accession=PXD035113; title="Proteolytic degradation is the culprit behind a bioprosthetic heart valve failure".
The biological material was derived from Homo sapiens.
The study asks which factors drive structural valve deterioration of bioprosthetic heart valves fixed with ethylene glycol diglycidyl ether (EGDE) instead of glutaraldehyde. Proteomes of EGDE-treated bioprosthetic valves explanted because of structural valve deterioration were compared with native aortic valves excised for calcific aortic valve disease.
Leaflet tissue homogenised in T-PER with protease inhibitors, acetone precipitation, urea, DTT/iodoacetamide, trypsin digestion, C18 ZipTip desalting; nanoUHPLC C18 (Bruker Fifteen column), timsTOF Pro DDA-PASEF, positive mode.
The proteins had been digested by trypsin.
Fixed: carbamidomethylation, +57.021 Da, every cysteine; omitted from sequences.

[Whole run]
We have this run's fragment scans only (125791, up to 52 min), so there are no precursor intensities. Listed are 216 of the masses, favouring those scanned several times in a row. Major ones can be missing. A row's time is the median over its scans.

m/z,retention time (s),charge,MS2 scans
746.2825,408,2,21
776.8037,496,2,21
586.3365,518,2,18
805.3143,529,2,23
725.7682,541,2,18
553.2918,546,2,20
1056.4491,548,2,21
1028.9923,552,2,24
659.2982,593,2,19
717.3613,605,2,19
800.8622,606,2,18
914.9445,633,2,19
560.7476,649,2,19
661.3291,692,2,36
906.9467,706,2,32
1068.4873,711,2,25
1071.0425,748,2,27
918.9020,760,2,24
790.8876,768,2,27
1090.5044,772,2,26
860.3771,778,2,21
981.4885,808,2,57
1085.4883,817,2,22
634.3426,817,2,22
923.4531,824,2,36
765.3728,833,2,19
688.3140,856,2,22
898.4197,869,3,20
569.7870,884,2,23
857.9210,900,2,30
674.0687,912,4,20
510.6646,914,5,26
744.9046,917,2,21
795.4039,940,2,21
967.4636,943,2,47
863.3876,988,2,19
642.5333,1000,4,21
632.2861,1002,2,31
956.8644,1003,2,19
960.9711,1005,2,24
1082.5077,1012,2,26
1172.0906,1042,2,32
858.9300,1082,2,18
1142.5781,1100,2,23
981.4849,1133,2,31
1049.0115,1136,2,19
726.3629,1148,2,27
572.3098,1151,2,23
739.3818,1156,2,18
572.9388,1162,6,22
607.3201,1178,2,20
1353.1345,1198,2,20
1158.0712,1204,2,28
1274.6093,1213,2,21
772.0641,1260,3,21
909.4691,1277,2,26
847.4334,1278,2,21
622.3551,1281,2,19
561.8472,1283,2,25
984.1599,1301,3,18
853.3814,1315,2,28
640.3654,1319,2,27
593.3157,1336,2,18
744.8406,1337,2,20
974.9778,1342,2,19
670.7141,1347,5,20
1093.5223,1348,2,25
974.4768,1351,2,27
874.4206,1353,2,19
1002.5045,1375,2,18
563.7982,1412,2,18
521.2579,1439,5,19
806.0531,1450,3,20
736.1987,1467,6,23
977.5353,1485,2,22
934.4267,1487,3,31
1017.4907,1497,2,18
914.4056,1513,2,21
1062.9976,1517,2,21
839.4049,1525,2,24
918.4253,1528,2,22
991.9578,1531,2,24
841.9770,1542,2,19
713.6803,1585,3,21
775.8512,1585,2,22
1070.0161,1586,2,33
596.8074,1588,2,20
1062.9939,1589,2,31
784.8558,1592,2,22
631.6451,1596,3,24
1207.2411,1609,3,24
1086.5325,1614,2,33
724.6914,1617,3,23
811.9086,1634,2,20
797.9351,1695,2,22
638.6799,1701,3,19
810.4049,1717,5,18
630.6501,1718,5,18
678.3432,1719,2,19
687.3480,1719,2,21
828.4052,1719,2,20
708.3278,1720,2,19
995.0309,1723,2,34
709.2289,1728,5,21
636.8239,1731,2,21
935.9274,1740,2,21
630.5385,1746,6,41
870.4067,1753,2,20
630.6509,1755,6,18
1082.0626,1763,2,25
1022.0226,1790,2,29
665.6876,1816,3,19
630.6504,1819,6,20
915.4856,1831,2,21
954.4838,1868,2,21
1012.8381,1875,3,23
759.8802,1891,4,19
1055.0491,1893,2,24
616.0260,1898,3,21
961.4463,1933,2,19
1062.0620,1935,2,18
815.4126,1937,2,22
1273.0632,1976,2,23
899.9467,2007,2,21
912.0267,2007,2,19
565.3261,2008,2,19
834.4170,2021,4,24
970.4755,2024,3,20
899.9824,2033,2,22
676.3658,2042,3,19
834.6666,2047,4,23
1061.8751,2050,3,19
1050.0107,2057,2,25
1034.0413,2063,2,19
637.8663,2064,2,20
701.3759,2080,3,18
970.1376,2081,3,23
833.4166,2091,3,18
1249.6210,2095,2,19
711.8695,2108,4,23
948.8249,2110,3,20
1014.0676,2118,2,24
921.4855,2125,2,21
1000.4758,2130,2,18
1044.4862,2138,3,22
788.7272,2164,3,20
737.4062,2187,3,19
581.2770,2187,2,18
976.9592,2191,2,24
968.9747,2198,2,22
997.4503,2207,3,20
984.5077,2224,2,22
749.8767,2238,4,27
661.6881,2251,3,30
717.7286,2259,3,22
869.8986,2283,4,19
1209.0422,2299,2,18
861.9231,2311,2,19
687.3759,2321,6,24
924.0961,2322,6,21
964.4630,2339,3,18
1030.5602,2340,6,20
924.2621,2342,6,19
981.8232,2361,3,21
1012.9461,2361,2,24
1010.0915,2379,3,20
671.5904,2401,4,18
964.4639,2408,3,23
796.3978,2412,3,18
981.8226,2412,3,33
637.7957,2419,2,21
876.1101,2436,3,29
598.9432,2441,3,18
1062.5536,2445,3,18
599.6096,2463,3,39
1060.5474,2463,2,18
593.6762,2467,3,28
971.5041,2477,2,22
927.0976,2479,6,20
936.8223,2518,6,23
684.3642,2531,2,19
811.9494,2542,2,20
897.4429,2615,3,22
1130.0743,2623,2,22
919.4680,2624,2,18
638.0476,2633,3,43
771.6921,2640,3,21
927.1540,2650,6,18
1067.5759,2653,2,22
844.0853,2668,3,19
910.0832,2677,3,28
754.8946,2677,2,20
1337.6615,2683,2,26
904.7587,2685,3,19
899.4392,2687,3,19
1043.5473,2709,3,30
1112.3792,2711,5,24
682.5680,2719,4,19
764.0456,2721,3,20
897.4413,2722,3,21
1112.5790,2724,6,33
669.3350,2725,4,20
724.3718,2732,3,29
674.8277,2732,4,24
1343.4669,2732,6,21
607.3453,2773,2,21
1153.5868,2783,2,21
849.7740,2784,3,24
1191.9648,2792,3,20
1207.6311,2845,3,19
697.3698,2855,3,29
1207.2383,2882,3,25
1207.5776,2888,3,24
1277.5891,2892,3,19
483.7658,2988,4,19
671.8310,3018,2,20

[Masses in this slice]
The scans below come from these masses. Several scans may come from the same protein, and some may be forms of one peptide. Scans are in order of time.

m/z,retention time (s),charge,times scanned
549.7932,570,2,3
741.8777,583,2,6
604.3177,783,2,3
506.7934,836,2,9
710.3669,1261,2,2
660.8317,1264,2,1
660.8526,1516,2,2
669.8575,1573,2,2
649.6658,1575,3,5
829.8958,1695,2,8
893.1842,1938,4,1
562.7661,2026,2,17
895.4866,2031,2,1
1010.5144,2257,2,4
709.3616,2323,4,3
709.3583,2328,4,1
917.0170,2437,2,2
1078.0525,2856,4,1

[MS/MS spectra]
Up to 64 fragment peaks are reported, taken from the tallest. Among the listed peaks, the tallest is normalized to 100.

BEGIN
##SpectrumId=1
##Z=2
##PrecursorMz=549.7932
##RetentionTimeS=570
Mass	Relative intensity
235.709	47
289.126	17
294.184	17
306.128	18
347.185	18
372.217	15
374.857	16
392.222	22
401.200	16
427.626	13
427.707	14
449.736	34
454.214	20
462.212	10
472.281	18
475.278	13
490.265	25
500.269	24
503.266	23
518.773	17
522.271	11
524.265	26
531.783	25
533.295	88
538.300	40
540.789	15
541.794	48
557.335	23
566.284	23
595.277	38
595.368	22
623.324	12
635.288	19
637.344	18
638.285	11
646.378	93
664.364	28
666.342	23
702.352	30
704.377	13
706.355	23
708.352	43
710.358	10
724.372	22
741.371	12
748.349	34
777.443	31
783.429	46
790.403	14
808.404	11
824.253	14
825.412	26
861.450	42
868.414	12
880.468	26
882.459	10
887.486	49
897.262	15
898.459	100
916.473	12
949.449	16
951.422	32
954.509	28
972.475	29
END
Best candidate: TVDHLGTEVK (prob. 99%)
Source protein: Placenta-specific protein 9 (PLAC9, Q5JTB6)
Fragment ions: 533.30 = y(5) | 646.38 = y(6) +L | 783.43 = y(7) +H | 392.22 = y(7)^2+ | 898.46 = y(8) +D | 449.74 = y(8)^2+ | 566.28 = b(5) | 623.32 = b(6) +G | 724.37 = b(7) +T | 880.47 = y(8)-18 | 490.27 = y(9)-18^2+ | 706.36 = b(7)-18 | 538.30 = a(5) | 540.79 = p-18^2+

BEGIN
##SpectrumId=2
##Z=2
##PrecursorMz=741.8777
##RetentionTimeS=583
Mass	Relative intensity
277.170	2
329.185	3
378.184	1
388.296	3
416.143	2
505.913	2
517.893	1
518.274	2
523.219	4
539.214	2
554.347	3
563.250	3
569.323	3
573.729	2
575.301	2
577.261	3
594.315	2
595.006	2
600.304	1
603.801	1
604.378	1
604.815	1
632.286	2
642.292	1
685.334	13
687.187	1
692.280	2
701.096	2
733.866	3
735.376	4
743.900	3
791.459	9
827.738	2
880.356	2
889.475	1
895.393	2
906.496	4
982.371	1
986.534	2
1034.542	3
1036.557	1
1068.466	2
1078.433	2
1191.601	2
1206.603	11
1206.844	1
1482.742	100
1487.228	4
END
Best candidate: IYGN(deam)QDTSSQLKK (prob. 75%) or IYGNQ(deam)DTSSQLKK (prob. 20%)
Source protein: Inter-alpha-trypsin inhibitor heavy chain H2 (ITIH2, P19823)
Fragment ions for the first candidate: 388.30 = y(3) +LKK | 791.46 = y(7) | 906.50 = y(8) +D | 1034.54 = y(9) +Q | 575.30 = y(10)^2+ +N(deam) | 1206.60 = y(11) +G | 603.80 = y(11)^2+ | 685.33 = y(12)^2+ +Y | 577.26 = b(5) | 692.28 = b(6) +D | 880.36 = b(8) +TS | 889.48 = y(8)-17 | 1078.43 = b(10)-17 | 1482.74 = p | 416.14 = internal GN(deam)QD

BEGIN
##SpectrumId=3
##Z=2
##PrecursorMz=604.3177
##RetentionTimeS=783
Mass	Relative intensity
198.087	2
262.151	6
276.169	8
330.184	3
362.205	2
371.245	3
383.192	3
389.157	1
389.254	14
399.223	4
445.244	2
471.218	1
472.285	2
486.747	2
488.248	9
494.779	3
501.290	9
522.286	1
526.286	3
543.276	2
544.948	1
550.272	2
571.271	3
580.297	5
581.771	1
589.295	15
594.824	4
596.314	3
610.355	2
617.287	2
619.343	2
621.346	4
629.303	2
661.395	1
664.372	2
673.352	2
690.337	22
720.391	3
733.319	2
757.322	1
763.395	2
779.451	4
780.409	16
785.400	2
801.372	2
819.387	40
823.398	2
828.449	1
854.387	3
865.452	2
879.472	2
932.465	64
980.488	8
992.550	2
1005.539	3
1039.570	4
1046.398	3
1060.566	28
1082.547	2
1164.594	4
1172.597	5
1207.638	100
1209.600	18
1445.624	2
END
Best candidate: FKIETTPESR (prob. 99%)
Source protein: Vascular cell adhesion protein 1 (VCAM1, P19320)
Fragment ions: 262.15 = y(2) +SR | 488.25 = y(4) +PE | 589.30 = y(5) +T | 690.34 = y(6) +T | 819.39 = y(7) +E | 932.47 = y(8) +I | 1060.57 = y(9) +K | 276.17 = b(2) +FK | 389.25 = b(3) +I | 619.34 = b(5) +ET | 720.39 = b(6) +T | 471.22 = y(4)-17 | 801.37 = y(7)-18 | 371.25 = b(3)-18

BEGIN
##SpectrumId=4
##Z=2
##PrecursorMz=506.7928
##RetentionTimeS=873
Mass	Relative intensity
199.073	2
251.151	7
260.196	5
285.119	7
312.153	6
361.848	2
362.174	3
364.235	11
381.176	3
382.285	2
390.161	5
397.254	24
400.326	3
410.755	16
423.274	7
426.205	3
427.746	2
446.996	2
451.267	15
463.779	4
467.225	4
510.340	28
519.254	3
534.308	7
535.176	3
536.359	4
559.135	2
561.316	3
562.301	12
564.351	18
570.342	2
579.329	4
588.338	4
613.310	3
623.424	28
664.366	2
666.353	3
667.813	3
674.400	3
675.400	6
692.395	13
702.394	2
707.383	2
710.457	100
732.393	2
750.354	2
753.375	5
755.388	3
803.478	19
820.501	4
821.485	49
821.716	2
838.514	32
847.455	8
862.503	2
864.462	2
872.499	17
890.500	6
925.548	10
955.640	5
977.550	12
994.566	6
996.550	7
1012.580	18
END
Best candidate: SSISQIHKI (prob. 98%)
Source protein: Leucine-rich repeat transmembrane protein CCDC168 (CCDC168, Q8NDH2)
Fragment ions: 260.20 = y(2) +KI | 397.25 = y(3) +H | 510.34 = y(4) +I | 838.51 = y(7) +ISQ | 925.55 = y(8) +S | 820.50 = y(7)-18 | 821.49 = y(7)-17 | 410.76 = y(7)-18^2+ | 864.46 = b(8)-17 | 1012.58 = p

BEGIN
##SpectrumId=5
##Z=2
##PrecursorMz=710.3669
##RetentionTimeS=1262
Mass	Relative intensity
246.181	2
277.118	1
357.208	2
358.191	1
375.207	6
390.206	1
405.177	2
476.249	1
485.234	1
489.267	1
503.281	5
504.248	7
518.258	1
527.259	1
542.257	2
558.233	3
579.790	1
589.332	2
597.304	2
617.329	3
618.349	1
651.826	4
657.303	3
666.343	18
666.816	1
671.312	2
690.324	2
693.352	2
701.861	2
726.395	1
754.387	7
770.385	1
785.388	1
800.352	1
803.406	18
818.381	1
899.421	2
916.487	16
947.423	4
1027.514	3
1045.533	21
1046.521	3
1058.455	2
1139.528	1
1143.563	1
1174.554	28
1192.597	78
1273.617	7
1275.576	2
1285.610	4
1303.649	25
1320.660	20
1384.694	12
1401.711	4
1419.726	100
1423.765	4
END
Best candidate: VQFELHYQEVK (prob. 99%)
Source protein: Inter-alpha-trypsin inhibitor heavy chain H2 (ITIH2, P19823)
Fragment ions: 246.18 = y(2) +VK | 503.28 = y(4) +QE | 666.34 = y(5) +Y | 803.41 = y(6) +H | 916.49 = y(7) +L | 1045.53 = y(8) +E | 1192.60 = y(9) +F | 1320.66 = y(10) +Q | 375.21 = b(3) +VQF | 504.25 = b(4) +E | 617.33 = b(5) +L | 754.39 = b(6) +H | 1174.55 = b(9) +YQE | 1273.62 = b(10) +V | 357.21 = y(3)-18 | 785.39 = y(6)-18 | 651.83 = y(10)-18^2+ | 476.25 = a(4) | 589.33 = a(5) | 726.40 = a(6) | 701.86 = p-17^2+ | 1419.73 = p | 277.12 = internal FE | 405.18 = internal QFE | 518.26 = internal QFEL | 527.26 = internal FELH | 558.23 = internal HYQE

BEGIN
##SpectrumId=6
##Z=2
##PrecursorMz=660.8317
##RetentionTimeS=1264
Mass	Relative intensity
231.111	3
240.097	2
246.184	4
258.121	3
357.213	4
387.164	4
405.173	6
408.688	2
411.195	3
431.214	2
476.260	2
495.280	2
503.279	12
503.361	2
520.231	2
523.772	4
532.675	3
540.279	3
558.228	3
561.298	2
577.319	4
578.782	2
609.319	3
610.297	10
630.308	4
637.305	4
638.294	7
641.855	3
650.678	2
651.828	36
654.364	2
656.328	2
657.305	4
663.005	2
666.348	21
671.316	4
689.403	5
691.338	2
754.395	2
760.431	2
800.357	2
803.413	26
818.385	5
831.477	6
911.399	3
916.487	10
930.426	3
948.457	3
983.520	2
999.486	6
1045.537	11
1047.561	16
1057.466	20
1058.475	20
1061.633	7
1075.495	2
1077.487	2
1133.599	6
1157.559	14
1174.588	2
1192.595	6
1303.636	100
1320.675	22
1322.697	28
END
Compared with scan 5, this peptide measures about 99.07 Da lighter. Recurring here: scan 5's y(2), y(4), y(5), y(6), y(7), y(8) and y(9). Shifted by that mass: that scan's b(4) to 405.17 (b(3) here), b(9) to 1075.50 (b(8) here).
Best candidate: QFELHYQEVK (prob. 99%)
Source protein: Inter-alpha-trypsin inhibitor heavy chain H2 (ITIH2, P19823)
Fragment ions: 246.18 = y(2) +VK | 503.28 = y(4) +QE | 666.35 = y(5) +Y | 803.41 = y(6) +H | 916.49 = y(7) +L | 1045.54 = y(8) +E | 1192.60 = y(9) +F | 405.17 = b(3) +QFE | 818.39 = b(6) +LHY | 1075.50 = b(8) +QE | 357.21 = y(3)-18 | 1174.59 = y(9)-18 | 258.12 = b(2)-18 | 387.16 = b(3)-18 | 637.31 = b(5)-18 | 638.29 = b(5)-17 | 800.36 = b(6)-18 | 1057.47 = b(8)-18 | 1058.48 = b(8)-17 | 578.78 = b(9)-18^2+ | 651.83 = p-18^2+ | 558.23 = internal HYQE

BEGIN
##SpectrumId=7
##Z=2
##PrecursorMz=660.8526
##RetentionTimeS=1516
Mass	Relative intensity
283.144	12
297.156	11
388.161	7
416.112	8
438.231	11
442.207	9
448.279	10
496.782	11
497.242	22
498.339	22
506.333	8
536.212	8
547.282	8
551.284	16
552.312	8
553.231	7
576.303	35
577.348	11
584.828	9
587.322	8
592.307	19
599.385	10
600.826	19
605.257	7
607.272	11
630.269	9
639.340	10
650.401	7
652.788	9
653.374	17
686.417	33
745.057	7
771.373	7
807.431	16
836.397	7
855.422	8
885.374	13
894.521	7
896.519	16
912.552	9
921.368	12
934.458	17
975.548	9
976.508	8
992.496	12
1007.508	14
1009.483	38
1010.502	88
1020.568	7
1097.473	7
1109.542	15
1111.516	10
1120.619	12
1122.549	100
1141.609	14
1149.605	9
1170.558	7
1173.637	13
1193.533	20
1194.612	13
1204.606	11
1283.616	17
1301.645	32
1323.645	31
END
Best candidate: FYNQ(-nh3)VSTPLLR (prob. 30%) or FYN(-nh3)QVSTPLLR (prob. 10%)
Source protein: Inter-alpha-trypsin inhibitor heavy chain H2 (ITIH2, P19823), if the peptide is right
Fragment ions for the first candidate: 498.34 = y(4) | 599.39 = y(5) +T | 686.42 = y(6) +S | 896.52 = y(8) +Q(-nh3)V | 1173.64 = y(10) +YN | 587.32 = y(10)^2+ | 536.21 = b(4) | 496.78 = y(9)-18^2+ | 283.14 = a(2)

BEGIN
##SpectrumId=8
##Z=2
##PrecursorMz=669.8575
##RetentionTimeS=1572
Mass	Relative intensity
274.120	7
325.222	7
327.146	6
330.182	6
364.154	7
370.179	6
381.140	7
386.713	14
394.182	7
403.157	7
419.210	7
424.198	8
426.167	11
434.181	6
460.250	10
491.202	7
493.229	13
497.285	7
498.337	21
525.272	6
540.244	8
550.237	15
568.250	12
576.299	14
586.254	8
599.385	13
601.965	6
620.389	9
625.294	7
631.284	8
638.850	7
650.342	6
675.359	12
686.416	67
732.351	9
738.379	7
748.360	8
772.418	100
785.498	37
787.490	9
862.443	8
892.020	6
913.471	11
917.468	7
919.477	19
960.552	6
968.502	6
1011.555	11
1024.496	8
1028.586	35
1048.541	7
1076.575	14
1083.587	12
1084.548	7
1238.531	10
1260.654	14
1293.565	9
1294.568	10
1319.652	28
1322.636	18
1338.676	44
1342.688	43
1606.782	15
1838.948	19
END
Best candidate: FYN(deam)QVSTPLLR (prob. 90%)
Source protein: Inter-alpha-trypsin inhibitor heavy chain H2 (ITIH2, P19823)
Fragment ions: 498.34 = y(4) | 599.39 = y(5) +T | 686.42 = y(6) +S | 785.50 = y(7) +V | 1028.59 = y(9) +N(deam)Q | 426.17 = b(3) +FYN(deam) | 1011.56 = y(9)-17

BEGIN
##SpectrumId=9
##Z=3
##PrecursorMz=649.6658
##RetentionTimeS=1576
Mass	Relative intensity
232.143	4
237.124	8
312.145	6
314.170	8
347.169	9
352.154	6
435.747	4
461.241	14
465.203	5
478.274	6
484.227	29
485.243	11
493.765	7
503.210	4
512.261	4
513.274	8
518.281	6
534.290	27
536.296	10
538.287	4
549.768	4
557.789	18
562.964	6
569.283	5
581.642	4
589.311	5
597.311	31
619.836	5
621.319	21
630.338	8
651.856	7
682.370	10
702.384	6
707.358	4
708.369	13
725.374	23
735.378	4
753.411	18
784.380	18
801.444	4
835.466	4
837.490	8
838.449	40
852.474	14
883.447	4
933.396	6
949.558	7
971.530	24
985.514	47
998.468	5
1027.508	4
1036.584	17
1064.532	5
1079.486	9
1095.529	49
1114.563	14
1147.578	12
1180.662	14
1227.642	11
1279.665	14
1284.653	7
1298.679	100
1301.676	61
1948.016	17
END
Best candidate: GFGHIGIAVPDVYSACKR (prob. 99%)
Source protein: Lactoylglutathione lyase (GLO1, Q04760)
Fragment ions: 534.29 = y(4) | 621.32 = y(5) +S | 784.38 = y(6) +Y | 883.45 = y(7) +V | 998.47 = y(8) +D | 1095.53 = y(9) +P | 581.64 = y(16)^3+ | 512.26 = b(5) | 569.28 = b(6) +G | 682.37 = b(7) +I | 753.41 = b(8) +A | 852.47 = b(9) +V | 707.36 = b(14)^2+

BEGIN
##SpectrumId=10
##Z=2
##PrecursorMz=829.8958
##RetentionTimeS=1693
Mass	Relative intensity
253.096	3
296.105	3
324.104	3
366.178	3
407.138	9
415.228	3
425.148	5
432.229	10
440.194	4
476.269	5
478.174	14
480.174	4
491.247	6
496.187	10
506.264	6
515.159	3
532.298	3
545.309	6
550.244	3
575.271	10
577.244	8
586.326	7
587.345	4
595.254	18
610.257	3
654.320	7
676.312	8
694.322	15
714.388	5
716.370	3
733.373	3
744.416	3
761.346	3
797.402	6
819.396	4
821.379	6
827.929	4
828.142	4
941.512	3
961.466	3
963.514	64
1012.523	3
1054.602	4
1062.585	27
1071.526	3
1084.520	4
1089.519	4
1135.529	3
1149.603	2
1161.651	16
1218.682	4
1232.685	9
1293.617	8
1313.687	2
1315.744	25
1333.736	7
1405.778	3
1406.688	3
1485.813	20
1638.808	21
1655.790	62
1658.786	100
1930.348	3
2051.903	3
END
Best candidate: DHLGFQVTWPDESK (prob. 90%)
Source protein: Carboxypeptidase N subunit 2 (CPN2, P22792)
Fragment ions: 575.27 = y(5) | 761.35 = y(6) +W | 961.47 = y(8) +VT | 1089.52 = y(9) +Q | 1293.62 = y(11) +GF | 1406.69 = y(12) +L | 253.10 = b(2) +DH | 366.18 = b(3) +L | 797.40 = b(7) | 1084.52 = b(9) +TW | 1071.53 = y(9)-18 | 821.38 = p-17^2+ | 1658.79 = p
Further peaks fit a co-eluting peptide: CYTAVVPLVYGGETK, charge 2, m/z 828.92; its peaks: 324.10 = b(2) | 425.15 = b(3) | 491.25 = y(5) | 496.19 = b(4) | 595.25 = b(5) | 694.32 = b(6) | 963.51 = y(9) | 1062.59 = y(10) | 1161.65 = y(11) | 1232.69 = y(12) | 1333.74 = y(13)

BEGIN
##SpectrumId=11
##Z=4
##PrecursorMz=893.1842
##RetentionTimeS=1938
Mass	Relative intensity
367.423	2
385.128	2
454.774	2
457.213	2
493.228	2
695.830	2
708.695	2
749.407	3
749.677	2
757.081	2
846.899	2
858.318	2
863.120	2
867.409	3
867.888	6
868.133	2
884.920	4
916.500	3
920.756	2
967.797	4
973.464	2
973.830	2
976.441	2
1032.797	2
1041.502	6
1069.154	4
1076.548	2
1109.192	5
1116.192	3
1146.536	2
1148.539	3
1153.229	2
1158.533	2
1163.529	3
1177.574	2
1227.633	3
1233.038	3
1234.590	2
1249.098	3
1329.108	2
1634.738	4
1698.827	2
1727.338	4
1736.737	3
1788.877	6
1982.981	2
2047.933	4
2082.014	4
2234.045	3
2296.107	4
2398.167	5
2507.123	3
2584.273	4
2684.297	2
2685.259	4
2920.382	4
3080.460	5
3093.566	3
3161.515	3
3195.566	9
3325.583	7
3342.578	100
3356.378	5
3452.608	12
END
Best candidate: VQFNYPHTSVTDVTQNNFHNYFGGSEIVVAGK (prob. 75%)
Source protein: Inter-alpha-trypsin inhibitor heavy chain H2 (ITIH2, P19823), if the peptide is right
Fragment ions: 916.50 = y(10) | 2082.01 = y(19) | 1041.50 = y(19)^2+ | 2296.11 = y(21) +DV | 1148.54 = y(21)^2+ | 2684.30 = y(25) | 3195.57 = y(29) | 3342.58 = y(30) +F | 973.46 = b(17)^2+ | 2507.12 = b(21) | 3325.58 = y(30)-17 | 3452.61 = y(31)-18 | 1727.34 = y(31)-17^2+ | 1163.53 = b(20)-18^2+

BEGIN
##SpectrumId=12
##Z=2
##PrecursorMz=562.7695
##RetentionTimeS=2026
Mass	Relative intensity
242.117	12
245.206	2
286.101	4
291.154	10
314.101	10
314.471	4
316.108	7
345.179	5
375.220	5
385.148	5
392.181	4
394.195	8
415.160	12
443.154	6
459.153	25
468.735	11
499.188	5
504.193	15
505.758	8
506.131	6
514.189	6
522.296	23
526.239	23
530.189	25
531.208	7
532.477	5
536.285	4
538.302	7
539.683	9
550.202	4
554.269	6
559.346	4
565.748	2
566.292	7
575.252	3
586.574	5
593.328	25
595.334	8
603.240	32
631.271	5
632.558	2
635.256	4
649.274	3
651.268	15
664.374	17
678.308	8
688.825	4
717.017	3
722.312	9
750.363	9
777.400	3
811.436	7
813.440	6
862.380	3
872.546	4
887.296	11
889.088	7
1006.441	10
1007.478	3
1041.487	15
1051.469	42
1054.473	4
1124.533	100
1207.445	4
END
Best candidate: unassigned

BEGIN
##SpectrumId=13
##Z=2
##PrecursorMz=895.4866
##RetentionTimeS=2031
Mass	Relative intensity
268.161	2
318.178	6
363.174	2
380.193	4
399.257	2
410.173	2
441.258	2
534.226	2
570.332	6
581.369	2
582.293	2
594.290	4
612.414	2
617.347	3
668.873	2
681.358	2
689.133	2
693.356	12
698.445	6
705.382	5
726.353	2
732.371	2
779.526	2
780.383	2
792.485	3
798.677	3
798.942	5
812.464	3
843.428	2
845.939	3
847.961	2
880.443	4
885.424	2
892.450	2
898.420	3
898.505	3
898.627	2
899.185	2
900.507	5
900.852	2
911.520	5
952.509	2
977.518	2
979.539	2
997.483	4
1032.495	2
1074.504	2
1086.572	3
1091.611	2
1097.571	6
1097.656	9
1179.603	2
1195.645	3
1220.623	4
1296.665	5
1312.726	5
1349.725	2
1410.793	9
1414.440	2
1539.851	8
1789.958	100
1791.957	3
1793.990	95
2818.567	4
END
Best candidate: HLEVDVWVIEPQGLR (prob. 90%)
Source protein: Inter-alpha-trypsin inhibitor heavy chain H2 (ITIH2, P19823)
Fragment ions: 570.33 = y(5) | 812.46 = y(7) +IE | 911.52 = y(8) +V | 1410.79 = y(12) | 380.19 = b(3) +HLE | 594.29 = b(5) +VD | 693.36 = b(6) +V | 1220.62 = b(10) | 681.36 = y(6)-18 | 1789.96 = p

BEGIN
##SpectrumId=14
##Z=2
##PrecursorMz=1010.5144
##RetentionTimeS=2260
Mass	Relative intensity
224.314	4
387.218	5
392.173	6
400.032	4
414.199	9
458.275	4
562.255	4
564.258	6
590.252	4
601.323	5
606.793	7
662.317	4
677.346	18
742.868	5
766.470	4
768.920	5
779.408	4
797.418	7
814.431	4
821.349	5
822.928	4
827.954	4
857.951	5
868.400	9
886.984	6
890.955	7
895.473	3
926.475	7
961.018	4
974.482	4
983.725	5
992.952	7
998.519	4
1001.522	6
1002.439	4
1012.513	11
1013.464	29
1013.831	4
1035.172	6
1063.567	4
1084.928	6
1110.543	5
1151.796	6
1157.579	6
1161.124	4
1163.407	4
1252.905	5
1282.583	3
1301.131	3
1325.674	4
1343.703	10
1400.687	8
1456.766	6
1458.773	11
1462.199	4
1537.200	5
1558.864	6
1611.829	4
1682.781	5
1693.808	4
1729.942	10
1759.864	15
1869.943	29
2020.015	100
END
Best candidate: FDPAKLDQIESVITATSAN (prob. 80%)
Source protein: Inter-alpha-trypsin inhibitor heavy chain H2 (ITIH2, P19823), if the peptide is right
Fragment ions: 392.17 = y(4) | 564.26 = y(6) +TA | 677.35 = y(7) +I | 1157.58 = b(10) | 1343.70 = b(12) +SV | 1456.77 = b(13) +I | 779.41 = b(14)^2+ +T | 974.48 = y(10)-18 | 1325.67 = b(12)-18 | 1611.83 = b(15)-17 | 1869.94 = b(18)-18 | 1001.52 = p-18^2+ | 2020.02 = p

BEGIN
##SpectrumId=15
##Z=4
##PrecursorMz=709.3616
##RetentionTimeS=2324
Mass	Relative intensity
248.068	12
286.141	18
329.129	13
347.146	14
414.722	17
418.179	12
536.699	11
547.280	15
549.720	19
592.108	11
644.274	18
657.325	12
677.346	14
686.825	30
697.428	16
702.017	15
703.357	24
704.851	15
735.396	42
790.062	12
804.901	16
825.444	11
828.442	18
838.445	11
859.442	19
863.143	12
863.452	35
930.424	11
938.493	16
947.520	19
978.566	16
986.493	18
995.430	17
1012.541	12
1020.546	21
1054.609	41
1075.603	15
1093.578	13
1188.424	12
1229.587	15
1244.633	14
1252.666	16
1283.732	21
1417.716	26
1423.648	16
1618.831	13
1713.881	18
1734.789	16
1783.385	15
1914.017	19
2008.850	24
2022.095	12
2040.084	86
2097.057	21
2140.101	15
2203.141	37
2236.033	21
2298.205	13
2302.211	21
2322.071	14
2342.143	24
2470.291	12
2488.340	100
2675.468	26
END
Best candidate: CSVADVYPFDRLEIDLLKGDHLMK (prob. 90%)
Source protein: Vascular cell adhesion protein 1 (VCAM1, P19320)
Fragment ions: 828.44 = y(7) | 414.72 = y(7)^2+ | 1054.61 = y(9) +LL | 2040.08 = y(17) | 1020.55 = y(17)^2+ | 2203.14 = y(18) +Y | 2302.21 = y(19) +V | 2488.34 = y(21) +AD | 1244.63 = y(21)^2+ | 248.07 = b(2) +CS | 418.18 = b(4) +VA | 1423.65 = b(12) | 2022.10 = y(17)-18 | 1093.58 = y(18)-17^2+ | 2470.29 = y(21)-18 | 329.13 = b(3)-18 | 704.85 = p-18^4+ | 1417.72 = p^2+ | 286.14 = internal VAD

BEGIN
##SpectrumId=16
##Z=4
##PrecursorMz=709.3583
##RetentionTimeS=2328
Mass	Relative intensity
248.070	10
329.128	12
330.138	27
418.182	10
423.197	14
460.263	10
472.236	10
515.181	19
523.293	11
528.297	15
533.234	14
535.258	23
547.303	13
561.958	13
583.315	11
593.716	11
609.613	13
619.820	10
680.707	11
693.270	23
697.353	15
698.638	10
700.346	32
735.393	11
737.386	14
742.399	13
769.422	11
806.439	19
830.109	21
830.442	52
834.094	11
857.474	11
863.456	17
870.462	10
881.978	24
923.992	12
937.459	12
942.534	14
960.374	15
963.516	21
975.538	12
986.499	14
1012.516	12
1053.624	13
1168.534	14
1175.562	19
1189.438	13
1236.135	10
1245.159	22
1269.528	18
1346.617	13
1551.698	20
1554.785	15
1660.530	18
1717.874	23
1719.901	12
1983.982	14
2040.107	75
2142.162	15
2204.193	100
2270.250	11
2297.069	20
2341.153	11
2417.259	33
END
Same precursor as scan 15 and at about the same time. Recurring here: scan 15's b(2), b(4) and y(17).
Best candidate: CSVADVYPFDRLEIDLLKGDHLMK (prob. 90%)
Source protein: Vascular cell adhesion protein 1 (VCAM1, P19320)
Fragment ions: 528.30 = y(4) | 700.35 = y(6) +GD | 2040.11 = y(17) | 680.71 = y(17)^3+ | 2417.26 = y(20) +DVY | 830.11 = y(21)^3+ +A | 248.07 = b(2) +CS | 418.18 = b(4) +VA | 963.52 = y(16)-17^2+ | 1236.14 = y(21)-17^2+ | 329.13 = b(3)-18 | 423.20 = internal GDHL | 830.44 = y(21)^3+ isotope

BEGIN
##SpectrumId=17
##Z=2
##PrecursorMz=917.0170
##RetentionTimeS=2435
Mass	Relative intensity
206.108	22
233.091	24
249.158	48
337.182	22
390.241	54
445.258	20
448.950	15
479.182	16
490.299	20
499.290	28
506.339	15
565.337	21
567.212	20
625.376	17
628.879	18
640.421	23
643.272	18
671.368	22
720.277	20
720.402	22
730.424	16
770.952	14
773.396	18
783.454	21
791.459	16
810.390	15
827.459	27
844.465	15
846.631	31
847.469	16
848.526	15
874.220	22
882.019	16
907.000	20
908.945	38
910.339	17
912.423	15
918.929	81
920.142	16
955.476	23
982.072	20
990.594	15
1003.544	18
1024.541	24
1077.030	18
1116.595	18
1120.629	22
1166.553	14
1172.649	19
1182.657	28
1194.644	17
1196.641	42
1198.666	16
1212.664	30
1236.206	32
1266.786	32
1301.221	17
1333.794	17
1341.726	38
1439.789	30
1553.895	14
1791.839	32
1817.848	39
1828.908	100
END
Best candidate: KLWAYLTIN(deam)QLLAER (prob. 30%) or KLWAYLTINQ(deam)LLAER (prob. 20%) or RARGPPAAVLACLLPDR (prob. 10%)
Source protein: Inter-alpha-trypsin inhibitor heavy chain H2 (ITIH2, P19823), if the peptide is right
Fragment ions for the first candidate: 844.47 = y(7)

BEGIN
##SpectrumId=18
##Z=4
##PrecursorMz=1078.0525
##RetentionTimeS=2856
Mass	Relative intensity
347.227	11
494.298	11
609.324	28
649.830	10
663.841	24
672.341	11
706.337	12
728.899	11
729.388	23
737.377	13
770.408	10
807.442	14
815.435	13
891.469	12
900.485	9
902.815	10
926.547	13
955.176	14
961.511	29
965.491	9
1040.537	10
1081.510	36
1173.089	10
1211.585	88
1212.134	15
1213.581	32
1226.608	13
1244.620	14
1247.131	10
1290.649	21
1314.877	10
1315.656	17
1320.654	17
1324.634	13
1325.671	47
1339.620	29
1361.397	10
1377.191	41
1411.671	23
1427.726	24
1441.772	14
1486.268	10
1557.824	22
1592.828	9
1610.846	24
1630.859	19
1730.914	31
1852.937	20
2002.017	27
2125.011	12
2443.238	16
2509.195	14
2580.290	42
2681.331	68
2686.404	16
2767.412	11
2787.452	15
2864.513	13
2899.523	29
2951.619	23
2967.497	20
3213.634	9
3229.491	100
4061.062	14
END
Best candidate: FDPAKLDQIESVITATSANTQLVLETLAQMDDLQDFLSK (prob. 90%)
Source protein: Inter-alpha-trypsin inhibitor heavy chain H2 (ITIH2, P19823)
Fragment ions: 347.23 = y(3) +LSK | 494.30 = y(4) +F | 609.32 = y(5) +D | 737.38 = y(6) +Q | 965.49 = y(8) +DL | 1339.62 = y(11) +QMD | 1247.13 = y(22)^2+ | 2580.29 = y(23) +S | 1290.65 = y(23)^2+ | 2681.33 = y(24) +T | 1244.62 = b(11) | 672.34 = b(12)^2+ +V | 728.90 = b(13)^2+ +I | 1557.82 = b(14) +T | 2002.02 = b(19) | 2443.24 = b(23) | 2899.52 = b(27) | 1226.61 = b(11)-18 | 1325.67 = b(12)-18 | 663.84 = b(12)-17^2+ | 770.41 = b(14)-18^2+ | 1610.85 = b(15)-18 | 1441.77 = b(27)-17^2+

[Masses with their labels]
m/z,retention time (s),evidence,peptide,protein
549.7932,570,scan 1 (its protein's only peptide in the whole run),TVDHLGTEVK,PLAC9 (rests on one peptide)
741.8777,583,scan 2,IYGN(deam)QDTSSQLKK (site uncertain),ITIH2
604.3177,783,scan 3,FKIETTPESR,VCAM1
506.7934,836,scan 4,SSISQIHKI,CCDC168
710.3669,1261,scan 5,VQFELHYQEVK,ITIH2
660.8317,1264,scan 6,QFELHYQEVK,ITIH2
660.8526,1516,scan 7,FYNQ(-nh3)VSTPLLR (only a guess),"ITIH2, if the peptide is right"
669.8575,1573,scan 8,FYN(deam)QVSTPLLR,ITIH2
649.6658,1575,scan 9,GFGHIGIAVPDVYSACKR,GLO1
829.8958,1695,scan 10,DHLGFQVTWPDESK,CPN2
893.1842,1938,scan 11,VQFNYPHTSVTDVTQNNFHNYFGGSEIVVAGK (uncertain),"ITIH2, if the peptide is right"
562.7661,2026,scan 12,unknown,-
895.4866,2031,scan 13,HLEVDVWVIEPQGLR,ITIH2
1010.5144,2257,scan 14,FDPAKLDQIESVITATSAN (uncertain),"ITIH2, if the peptide is right"
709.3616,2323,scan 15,CSVADVYPFDRLEIDLLKGDHLMK,VCAM1
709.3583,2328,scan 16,CSVADVYPFDRLEIDLLKGDHLMK,VCAM1
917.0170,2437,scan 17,KLWAYLTIN(deam)QLLAER (only a guess),"ITIH2, if the peptide is right"
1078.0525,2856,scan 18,FDPAKLDQIESVITATSANTQLVLETLAQMDDLQDFLSK,ITIH2

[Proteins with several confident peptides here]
- Scans 2, 5, 6, 8, 13 and 18: 6 peptides of Inter-alpha-trypsin inhibitor heavy chain H2 (ITIH2, P19823). These scans cover residues 177-187, 208-222, 476-499 and 533-571 of its 946 residues. Scans 7, 11, 14 and 17 may belong here too.
- Scans 3, 15 and 16: 2 peptides of Vascular cell adhesion protein 1 (VCAM1, P19320). These scans cover residues 25-34 and 137-160 of its 739 residues.